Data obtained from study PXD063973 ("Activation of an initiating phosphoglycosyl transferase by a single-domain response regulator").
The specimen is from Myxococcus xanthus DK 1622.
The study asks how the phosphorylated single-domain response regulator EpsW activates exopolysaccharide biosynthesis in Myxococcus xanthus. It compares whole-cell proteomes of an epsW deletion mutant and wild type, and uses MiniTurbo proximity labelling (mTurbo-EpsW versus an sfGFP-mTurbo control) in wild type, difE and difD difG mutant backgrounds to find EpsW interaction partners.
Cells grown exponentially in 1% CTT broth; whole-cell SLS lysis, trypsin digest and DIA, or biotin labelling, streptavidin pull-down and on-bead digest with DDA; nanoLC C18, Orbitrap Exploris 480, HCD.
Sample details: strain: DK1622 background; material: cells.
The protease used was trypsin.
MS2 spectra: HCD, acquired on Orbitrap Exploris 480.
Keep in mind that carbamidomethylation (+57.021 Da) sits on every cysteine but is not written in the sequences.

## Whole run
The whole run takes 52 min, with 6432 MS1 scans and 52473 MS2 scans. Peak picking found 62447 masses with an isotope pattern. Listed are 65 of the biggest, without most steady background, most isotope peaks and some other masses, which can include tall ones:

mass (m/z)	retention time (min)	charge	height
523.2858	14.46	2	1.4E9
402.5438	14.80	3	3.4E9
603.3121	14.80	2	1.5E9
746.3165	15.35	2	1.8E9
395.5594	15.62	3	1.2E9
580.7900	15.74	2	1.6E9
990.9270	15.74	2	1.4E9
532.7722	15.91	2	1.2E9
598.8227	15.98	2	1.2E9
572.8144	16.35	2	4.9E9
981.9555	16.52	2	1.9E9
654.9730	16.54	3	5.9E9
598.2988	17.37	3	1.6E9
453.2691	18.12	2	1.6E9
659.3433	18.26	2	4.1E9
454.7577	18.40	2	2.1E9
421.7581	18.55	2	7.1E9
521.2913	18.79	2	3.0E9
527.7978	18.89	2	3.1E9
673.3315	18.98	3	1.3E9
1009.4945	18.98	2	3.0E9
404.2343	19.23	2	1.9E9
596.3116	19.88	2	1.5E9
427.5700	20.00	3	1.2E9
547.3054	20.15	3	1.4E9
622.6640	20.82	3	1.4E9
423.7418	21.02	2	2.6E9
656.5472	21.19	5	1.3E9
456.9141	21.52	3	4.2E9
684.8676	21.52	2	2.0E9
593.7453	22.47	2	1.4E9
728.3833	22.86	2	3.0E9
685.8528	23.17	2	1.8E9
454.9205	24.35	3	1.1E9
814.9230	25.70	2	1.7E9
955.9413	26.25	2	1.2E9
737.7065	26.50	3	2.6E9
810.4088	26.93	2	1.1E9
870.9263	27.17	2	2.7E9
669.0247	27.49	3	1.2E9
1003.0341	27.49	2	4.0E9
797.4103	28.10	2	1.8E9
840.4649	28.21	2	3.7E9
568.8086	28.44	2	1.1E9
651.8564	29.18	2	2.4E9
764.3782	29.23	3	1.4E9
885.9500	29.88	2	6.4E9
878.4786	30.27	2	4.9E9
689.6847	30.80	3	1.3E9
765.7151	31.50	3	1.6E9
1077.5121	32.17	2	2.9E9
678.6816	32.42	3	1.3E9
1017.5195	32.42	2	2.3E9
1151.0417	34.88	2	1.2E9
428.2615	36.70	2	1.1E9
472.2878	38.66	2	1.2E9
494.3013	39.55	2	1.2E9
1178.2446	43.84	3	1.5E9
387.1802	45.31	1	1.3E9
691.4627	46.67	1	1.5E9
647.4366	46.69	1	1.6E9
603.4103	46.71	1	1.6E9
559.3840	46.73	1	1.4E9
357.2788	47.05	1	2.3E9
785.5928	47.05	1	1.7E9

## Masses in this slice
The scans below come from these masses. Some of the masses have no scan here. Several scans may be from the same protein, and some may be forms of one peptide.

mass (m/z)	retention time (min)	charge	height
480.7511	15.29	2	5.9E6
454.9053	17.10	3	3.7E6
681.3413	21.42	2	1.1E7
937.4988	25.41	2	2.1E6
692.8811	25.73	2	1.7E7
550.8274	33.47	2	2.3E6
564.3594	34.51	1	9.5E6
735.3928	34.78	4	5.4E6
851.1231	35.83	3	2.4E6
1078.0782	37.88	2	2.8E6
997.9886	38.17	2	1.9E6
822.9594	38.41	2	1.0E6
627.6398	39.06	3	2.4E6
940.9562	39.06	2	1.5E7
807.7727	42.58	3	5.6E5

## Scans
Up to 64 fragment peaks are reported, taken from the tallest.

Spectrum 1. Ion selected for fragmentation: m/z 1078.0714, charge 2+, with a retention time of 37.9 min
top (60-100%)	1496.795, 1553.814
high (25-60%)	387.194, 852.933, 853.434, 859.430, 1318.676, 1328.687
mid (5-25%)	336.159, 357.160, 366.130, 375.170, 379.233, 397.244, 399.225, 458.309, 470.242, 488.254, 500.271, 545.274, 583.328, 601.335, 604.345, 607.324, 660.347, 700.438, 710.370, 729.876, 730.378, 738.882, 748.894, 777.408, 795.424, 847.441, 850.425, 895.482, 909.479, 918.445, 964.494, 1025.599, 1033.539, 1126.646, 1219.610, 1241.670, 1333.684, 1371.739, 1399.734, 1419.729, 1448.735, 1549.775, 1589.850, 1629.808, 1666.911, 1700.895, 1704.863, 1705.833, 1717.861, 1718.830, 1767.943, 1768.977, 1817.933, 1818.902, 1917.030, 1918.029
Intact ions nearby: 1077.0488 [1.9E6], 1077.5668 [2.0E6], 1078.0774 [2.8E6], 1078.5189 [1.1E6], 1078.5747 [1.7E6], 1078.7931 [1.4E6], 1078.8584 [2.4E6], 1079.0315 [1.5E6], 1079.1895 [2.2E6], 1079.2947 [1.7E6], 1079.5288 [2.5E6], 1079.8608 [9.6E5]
What each peak is: 357.160 (int(ICT-H2O)), 375.170 (int(ICT)), 399.225 (int(VIEG)), 458.309 (y4), 470.242 (b4-H2O), 488.254 (b4), 583.328 (b5-H2O), 601.335 (b5), 700.438 (y6), 748.894 (y14++), 777.408 (y15++), 895.482 (b9-H2O), 964.494 (y18++), 1025.599 (y9), 1126.646 (y10), 1241.670 (y11), 1328.687 (y12), 1399.734 (y13), 1496.795 (y14), 1549.775 (b15-H2O), 1553.814 (y15), 1666.911 (y16), 1767.943 (y17)
Leading candidate: IICTLGPASDTPEVIEGLIR selected as M+1 (good)
Source protein: Pyruvate kinase (pyk, Q1D6L5)
Looks chimeric with: YDSAPATDGSGTALGWTVAWK (2+, m/z 1077.51): 366.130 (b3), 604.345 (y5), 847.441 (y7), 1333.684 (y13), 1717.861 (y17)

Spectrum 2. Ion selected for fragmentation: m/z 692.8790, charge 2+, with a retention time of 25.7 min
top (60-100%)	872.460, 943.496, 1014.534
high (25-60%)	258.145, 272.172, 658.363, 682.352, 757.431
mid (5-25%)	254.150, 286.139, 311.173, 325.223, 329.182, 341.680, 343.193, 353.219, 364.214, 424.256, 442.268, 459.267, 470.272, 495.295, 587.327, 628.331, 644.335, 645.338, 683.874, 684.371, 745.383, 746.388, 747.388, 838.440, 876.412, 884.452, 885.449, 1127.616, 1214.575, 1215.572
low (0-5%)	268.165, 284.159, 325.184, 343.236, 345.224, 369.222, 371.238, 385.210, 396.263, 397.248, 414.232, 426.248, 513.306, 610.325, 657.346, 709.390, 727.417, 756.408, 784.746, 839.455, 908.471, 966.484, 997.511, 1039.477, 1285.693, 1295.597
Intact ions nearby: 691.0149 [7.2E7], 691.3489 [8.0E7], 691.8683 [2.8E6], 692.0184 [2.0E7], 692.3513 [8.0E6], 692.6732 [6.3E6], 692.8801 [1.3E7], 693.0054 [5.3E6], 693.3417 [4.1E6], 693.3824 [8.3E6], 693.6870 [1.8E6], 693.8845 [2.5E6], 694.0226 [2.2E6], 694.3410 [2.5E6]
What each peak is: 258.145 (b3), 286.139 (int(ADV)), 345.224 (y3), 353.219 (b4-H2O), 424.256 (b5-H2O), 442.268 (b5), 459.267 (y4), 495.295 (b6-H2O), 513.306 (b6), 587.327 (y5), 610.325 (b7-H2O), 628.331 (b7), 658.363 (y6), 683.874 (p-H2O++), 684.371 (p-NH3++), 709.390 (b8-H2O), 757.431 (y7), 872.460 (y8), 943.496 (y9), 997.511 (y10-NH3), 1014.534 (y10), 1127.616 (y11), 1285.693 (y13)
Leading candidate: VGTLAADVAQNLGR (firm)
Source protein: histidine kinase (MXAN_5715, Q1D0H0)

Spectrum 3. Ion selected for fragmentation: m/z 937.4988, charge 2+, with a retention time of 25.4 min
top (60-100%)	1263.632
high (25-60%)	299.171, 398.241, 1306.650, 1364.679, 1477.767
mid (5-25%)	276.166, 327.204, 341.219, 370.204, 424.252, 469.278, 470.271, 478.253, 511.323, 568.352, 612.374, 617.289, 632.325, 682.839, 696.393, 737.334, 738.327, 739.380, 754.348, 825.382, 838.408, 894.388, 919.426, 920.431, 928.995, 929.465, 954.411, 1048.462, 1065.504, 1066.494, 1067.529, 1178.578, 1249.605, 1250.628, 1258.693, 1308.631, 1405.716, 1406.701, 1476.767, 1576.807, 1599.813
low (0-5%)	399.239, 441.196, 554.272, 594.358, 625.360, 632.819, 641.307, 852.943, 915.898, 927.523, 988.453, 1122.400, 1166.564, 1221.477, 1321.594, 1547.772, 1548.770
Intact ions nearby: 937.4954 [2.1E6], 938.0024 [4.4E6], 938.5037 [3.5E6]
What each peak is: 299.171 (int(VQA)), 327.204 (b3), 341.219 (int(VGAI)), 398.241 (b4), 469.278 (b5), 478.253 (y4), 568.352 (b6), 625.360 (b7), 696.393 (b8), 737.334 (y7), 919.426 (y9-H2O), 920.431 (y9-NH3), 928.995 (p-NH3++), 1048.462 (y10-NH3), 1065.504 (y10), 1178.578 (y11), 1249.605 (y12), 1306.650 (y13), 1405.716 (y14), 1476.767 (y15), 1547.772 (y16), 1548.770 (y16 isotope)
Leading candidate: VVQAAVGAIQSLGSDTTEK (firm)
Source protein: PBS lyase HEAT-like repeat protein (MXAN_6961, Q1CWZ7)

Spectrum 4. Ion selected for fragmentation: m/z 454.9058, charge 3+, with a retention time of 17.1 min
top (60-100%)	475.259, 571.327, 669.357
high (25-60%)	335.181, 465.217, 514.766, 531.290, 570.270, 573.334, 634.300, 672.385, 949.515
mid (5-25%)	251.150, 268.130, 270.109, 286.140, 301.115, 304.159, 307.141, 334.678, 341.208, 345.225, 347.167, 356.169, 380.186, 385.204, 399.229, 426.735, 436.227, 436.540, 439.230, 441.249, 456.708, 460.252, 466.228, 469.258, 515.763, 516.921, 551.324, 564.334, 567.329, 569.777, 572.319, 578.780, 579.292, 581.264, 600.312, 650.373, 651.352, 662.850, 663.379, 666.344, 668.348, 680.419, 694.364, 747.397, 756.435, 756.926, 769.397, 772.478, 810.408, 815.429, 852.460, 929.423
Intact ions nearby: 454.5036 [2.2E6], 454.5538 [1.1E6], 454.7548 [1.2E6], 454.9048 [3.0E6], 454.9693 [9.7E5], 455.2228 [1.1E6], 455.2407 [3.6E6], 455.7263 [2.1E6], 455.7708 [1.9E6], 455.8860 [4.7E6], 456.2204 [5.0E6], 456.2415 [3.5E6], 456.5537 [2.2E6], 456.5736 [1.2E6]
What each peak is: 301.115 (b3), 426.735 (y7++), 439.230 (y3), 475.259 (y8++), 567.329 (y4), 663.379 (y5-NH3), 680.419 (y5), 852.460 (y7), 949.515 (y8)
Leading candidate: ADNIPGDLKYTR (firm)
Source protein: Glycine cleavage system H protein (gcvH, Q1D7X3)
Looks chimeric with: GFQVCTHAIGDR (3+, m/z 454.22): 347.167 (y3), 460.252 (y4), 531.290 (y5), 668.348 (y6), 769.397 (y7), 929.423 (y8)

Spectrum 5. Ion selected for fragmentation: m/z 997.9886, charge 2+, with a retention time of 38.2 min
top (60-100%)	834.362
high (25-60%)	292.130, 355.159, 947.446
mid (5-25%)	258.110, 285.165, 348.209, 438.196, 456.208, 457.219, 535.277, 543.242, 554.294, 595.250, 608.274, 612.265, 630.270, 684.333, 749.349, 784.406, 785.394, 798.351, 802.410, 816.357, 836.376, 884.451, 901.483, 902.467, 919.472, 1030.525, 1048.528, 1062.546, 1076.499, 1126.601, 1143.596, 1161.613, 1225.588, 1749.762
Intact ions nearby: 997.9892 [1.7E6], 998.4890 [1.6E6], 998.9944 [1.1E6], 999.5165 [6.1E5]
What each peak is: 258.110 (int(EQ)), 292.130 (y2), 355.159 (int(PEQ)), 456.208 (int(PEQT)), 543.242 (int(PEQTS)), 554.294 (b6-H2O), 608.274 (y5), 630.270 (int(PEQTSS)), 802.410 (b8-H2O), 816.357 (y7-H2O), 834.362 (y7), 901.483 (b9-H2O), 902.467 (b9-NH3), 919.472 (b9), 947.446 (y8), 1030.525 (b10-H2O), 1048.528 (b10), 1076.499 (y9), 1143.596 (b11-H2O), 1161.613 (b11)
Leading candidate: VNLGSTFTVELPEQTSSW (good)
Source protein: histidine kinase (MXAN_5715, Q1D0H0)

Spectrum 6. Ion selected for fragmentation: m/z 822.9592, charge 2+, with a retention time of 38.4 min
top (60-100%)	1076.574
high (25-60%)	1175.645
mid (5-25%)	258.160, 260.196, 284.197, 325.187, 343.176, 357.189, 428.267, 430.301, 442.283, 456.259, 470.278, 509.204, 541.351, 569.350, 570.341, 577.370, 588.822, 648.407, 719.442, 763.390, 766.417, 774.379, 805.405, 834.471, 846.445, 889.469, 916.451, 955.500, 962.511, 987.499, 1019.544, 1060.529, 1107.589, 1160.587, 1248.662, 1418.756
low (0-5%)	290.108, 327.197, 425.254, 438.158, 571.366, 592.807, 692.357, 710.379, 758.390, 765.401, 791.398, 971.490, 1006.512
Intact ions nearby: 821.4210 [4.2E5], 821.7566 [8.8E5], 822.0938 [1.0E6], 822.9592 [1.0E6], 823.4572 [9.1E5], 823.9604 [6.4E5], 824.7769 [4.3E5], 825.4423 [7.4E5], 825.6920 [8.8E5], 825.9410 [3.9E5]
What each peak is: 260.196 (y2), 284.197 (b3), 343.176 (int(GWV)), 357.189 (int(LGW)), 430.301 (y4), 442.283 (a4), 456.259 (int(LGWV)), 470.278 (b4), 541.351 (a5), 569.350 (b5), 577.370 (y5), 648.407 (y6), 719.442 (y7), 766.417 (y15++), 834.471 (y8), 1019.544 (y10), 1076.574 (y11), 1175.645 (y12), 1418.756 (y14)
Leading candidate: LLGWVGGQDAAFGLLK (firm)
Source protein: PBS lyase HEAT-like repeat protein (MXAN_6961, Q1CWZ7)

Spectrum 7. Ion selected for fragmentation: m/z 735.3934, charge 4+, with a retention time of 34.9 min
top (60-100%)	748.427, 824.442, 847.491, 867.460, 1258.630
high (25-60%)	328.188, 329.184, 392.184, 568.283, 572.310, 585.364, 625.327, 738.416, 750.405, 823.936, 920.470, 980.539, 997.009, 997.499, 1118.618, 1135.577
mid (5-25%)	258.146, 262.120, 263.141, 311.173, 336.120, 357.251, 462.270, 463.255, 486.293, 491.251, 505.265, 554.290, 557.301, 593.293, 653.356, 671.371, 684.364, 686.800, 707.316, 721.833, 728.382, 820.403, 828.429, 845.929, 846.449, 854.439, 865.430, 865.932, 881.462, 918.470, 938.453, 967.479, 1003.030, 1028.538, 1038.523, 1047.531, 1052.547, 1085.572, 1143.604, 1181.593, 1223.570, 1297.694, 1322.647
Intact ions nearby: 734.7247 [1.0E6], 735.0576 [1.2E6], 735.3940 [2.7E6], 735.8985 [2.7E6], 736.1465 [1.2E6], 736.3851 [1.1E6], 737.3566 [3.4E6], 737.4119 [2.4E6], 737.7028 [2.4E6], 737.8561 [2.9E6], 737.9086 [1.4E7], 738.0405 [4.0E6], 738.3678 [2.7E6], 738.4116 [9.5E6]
What each peak is: 258.146 (int(GVT)), 311.173 (int(VTQ-H2O)), 329.184 (int(VTQ)), 357.251 (y3), 392.184 (int(YVE)), 486.293 (y4), 505.265 (int(YVEL)), 554.290 (b6-H2O), 572.310 (b6), 585.364 (y5), 653.356 (b7-H2O), 671.371 (b7), 748.427 (y6), 823.936 (y15++), 824.442 (y15++ isotope), 845.929 (b17-NH3++), 847.491 (y7), 854.439 (b17++), 997.009 (b20++), 1118.618 (y10)
Leading candidate: VQGTSVVVGVTQHAQESLGDVVYVELPK (good)
Source protein: Glycine cleavage system H protein (gcvH, Q1D7X3)
Looks chimeric with: LVDYIELYSSLR (2+, m/z 735.89): 328.188 (b3), 462.270 (y4), 491.251 (b4), 738.416 (y6), 867.460 (y7), 980.539 (y8), 1143.604 (y9), 1258.630 (y10)

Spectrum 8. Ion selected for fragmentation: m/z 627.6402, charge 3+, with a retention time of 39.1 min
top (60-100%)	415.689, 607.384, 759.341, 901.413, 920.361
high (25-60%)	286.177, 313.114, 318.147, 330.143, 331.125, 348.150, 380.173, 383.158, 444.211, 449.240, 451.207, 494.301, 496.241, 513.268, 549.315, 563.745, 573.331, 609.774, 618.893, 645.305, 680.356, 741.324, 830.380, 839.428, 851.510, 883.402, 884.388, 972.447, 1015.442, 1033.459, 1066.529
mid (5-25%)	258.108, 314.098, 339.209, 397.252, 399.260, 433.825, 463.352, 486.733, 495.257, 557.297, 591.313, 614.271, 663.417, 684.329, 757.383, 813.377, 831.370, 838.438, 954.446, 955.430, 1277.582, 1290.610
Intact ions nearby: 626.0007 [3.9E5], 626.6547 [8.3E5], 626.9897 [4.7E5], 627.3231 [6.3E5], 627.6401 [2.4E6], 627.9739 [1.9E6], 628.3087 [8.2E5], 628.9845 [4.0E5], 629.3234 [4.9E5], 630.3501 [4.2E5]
What each peak is: 258.108 (int(DAA)), 286.177 (int(TAL)), 330.143 (y3-H2O), 331.125 (y3-NH3), 348.150 (y3), 383.158 (b4-NH3), 399.260 (int(TALL)), 444.211 (y4-NH3), 449.240 (int(YTAL)), 495.257 (b5-H2O), 496.241 (b5-NH3), 513.268 (b5), 557.297 (y5-NH3), 741.324 (b7-H2O), 759.341 (b7), 830.380 (b8), 883.402 (b9-H2O), 884.388 (b9-NH3), 901.413 (b9), 954.446 (b10-H2O), 955.430 (b10-NH3), 972.447 (b10)
Leading candidate: QVDGLMDAAAYTALLQNS (good)
Source protein: Glycine cleavage system H protein (gcvH, Q1D7X3)

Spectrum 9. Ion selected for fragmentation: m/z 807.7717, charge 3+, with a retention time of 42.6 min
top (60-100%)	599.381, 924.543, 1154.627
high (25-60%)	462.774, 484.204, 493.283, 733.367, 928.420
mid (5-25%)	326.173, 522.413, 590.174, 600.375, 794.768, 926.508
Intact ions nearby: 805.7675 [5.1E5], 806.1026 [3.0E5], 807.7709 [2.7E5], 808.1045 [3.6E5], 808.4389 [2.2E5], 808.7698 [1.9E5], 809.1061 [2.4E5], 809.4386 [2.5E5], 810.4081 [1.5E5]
What each peak is: 326.173 (int(PLD)), 462.774 (y8++), 599.381 (y5), 924.543 (y8), 928.420 (b9), 1154.627 (y10)
Leading candidate: EVLEAGVDDLLITEPLDPLELK (tentative)
Source protein: histidine kinase (MXAN_5715, Q1D0H0), if the peptide is right

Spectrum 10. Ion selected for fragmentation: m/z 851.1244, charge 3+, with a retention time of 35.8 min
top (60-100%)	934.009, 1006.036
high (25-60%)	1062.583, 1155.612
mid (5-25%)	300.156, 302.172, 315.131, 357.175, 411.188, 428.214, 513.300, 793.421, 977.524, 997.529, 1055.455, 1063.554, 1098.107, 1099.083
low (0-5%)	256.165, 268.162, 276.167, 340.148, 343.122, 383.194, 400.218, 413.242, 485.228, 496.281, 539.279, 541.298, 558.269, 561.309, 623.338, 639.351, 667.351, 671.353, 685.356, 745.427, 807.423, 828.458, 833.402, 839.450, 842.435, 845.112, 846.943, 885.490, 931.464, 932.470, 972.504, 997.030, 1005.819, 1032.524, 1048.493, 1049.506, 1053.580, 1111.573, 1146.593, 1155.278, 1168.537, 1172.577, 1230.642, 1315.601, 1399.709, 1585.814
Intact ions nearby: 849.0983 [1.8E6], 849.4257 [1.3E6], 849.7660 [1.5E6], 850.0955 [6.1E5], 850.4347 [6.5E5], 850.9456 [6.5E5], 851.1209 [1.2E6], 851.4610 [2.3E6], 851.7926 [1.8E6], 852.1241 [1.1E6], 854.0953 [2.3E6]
What each peak is: 276.167 (y2), 300.156 (int(DAL)), 315.131 (int(QDA)), 340.148 (b3-NH3), 357.175 (b3), 400.218 (a4), 411.188 (b4-NH3), 428.214 (b4), 513.300 (a5), 541.298 (b5), 561.309 (y4), 667.351 (b7-H2O), 685.356 (b7), 793.421 (y14++), 845.112 (p-H2O+++), 885.490 (y16++), 931.464 (y8), 932.470 (y8 isotope), 934.009 (y17++), 977.524 (y18++), 997.030 (y19-H2O++), 997.529 (y19-NH3++), 1006.036 (y19++), 1053.580 (y20-H2O++), 1062.583 (y20++), 1098.107 (y21++), 1146.593 (y22-H2O++), 1155.612 (y22++)
Leading candidate: LQDALGSPALPVLMLTPSADRETR (firm)
Source protein: histidine kinase (MXAN_5715, Q1D0H0)

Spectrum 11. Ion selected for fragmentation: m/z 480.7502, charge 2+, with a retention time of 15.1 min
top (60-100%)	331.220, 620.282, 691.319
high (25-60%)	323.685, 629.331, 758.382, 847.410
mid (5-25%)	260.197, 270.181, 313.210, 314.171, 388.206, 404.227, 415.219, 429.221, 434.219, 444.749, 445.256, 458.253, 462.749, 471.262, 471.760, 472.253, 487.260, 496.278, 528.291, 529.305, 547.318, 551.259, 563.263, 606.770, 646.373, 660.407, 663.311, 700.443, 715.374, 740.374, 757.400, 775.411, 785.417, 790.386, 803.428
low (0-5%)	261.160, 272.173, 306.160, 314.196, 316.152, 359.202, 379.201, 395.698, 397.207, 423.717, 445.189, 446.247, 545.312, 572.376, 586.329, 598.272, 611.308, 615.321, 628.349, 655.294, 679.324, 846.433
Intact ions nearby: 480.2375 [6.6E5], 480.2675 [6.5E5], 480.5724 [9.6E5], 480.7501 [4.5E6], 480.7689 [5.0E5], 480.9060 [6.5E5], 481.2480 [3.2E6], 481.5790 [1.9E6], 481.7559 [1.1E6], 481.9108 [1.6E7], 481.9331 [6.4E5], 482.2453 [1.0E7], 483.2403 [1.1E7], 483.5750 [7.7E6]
What each peak is: 270.181 (b3), 306.160 (y2), 395.698 (y7++), 434.219 (y3), 563.263 (y4), 620.282 (y5), 691.319 (y6), 790.386 (y7), 847.410 (y8)
Leading candidate: LGVAGEQMR (firm)
Source protein: histidine kinase (MXAN_5715, Q1D0H0)

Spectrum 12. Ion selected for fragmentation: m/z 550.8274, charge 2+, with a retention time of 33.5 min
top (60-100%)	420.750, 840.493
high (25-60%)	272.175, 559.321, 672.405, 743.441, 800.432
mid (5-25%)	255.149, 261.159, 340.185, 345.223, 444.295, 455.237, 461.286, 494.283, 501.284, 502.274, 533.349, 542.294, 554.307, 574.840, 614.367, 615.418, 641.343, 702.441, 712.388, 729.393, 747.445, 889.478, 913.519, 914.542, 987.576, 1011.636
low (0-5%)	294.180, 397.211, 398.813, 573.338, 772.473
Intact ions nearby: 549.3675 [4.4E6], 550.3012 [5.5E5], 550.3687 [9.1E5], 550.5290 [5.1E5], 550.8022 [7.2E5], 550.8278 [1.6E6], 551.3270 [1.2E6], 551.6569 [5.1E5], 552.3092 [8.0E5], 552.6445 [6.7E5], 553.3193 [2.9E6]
What each peak is: 261.159 (b2), 345.223 (y3), 397.211 (int(PAID)), 420.750 (y8++), 444.295 (y4), 494.283 (y9++), 542.294 (y5-NH3), 559.321 (y5), 672.405 (y6), 743.441 (y7), 840.493 (y8), 987.576 (y9)
Leading candidate: IFPAIDVLGR (firm)
Source protein: PBS lyase HEAT-like repeat protein (MXAN_6961, Q1CWZ7)

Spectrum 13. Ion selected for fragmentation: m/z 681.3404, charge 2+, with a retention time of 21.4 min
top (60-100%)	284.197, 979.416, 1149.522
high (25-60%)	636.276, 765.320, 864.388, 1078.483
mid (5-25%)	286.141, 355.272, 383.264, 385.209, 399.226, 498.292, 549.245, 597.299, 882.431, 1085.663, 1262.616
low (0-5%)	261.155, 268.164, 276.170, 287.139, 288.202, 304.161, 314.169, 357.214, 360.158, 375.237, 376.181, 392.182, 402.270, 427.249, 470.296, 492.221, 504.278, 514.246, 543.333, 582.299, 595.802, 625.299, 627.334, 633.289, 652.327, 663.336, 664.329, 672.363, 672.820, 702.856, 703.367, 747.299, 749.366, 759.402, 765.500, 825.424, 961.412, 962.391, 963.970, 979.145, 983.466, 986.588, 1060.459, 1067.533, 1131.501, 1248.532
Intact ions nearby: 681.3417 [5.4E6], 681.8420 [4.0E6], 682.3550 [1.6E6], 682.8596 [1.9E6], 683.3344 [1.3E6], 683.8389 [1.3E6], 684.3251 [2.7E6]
What each peak is: 284.197 (b3), 286.141 (int(AVD)), 304.161 (y2), 314.169 (int(VDV)), 355.272 (a4), 383.264 (b4), 385.209 (int(AVDV)), 399.226 (int(LAVD)), 470.296 (a5), 492.221 (y4), 498.292 (b5), 549.245 (y5), 636.276 (y6), 672.820 (p-NH3++), 765.320 (y7), 864.388 (y8), 961.412 (y9-H2O), 962.391 (y9-NH3), 979.416 (y9), 1078.483 (y10), 1131.501 (y11-H2O), 1149.522 (y11)
Leading candidate: VLAVDVESGGMER (firm)
Source protein: histidine kinase (MXAN_5715, Q1D0H0)

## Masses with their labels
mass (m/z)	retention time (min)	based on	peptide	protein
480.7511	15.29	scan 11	LGVAGEQMR	histidine kinase (Q1D0H0)
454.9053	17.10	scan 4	ADNIPGDLKYTR	gcvH
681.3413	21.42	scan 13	VLAVDVESGGMER	histidine kinase (Q1D0H0)
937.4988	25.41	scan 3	VVQAAVGAIQSLGSDTTEK	PBS lyase HEAT-like repeat protein (Q1CWZ7)
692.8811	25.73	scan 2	VGTLAADVAQNLGR	histidine kinase (Q1D0H0)
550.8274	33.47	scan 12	IFPAIDVLGR	PBS lyase HEAT-like repeat protein (Q1CWZ7)
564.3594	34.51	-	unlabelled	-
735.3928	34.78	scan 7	VQGTSVVVGVTQHAQESLGDVVYVELPK	gcvH
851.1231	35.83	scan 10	LQDALGSPALPVLMLTPSADRETR	histidine kinase (Q1D0H0)
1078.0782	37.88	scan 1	IICTLGPASDTPEVIEGLIR selected as M+1	pyk
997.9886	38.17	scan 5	VNLGSTFTVELPEQTSSW	histidine kinase (Q1D0H0)
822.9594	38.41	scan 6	LLGWVGGQDAAFGLLK	PBS lyase HEAT-like repeat protein (Q1CWZ7)
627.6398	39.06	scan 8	QVDGLMDAAAYTALLQNS	gcvH
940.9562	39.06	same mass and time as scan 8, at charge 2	QVDGLMDAAAYTALLQNS	gcvH
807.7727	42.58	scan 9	EVLEAGVDDLLITEPLDPLELK (uncertain)	histidine kinase (Q1D0H0), if the peptide is right

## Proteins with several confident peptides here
- Scans 2, 5, 10, 11 and 13: 5 peptides of histidine kinase (MXAN_5715, Q1D0H0). These scans cover residues 26-38, 87-110, 172-185, 215-223 and 382-399 of its 399 residues. Scan 9 may belong here too.
- Scans 3, 6 and 12: 3 peptides of PBS lyase HEAT-like repeat protein (MXAN_6961, Q1CWZ7). These scans cover residues 175-184, 293-308 and 407-425 of its 788 residues.
- Scans 4, 7 and 8: 3 peptides of Glycine cleavage system H protein (gcvH, Q1D7X3). These scans cover residues 2-13, 20-47 and 112-129 of its 129 residues.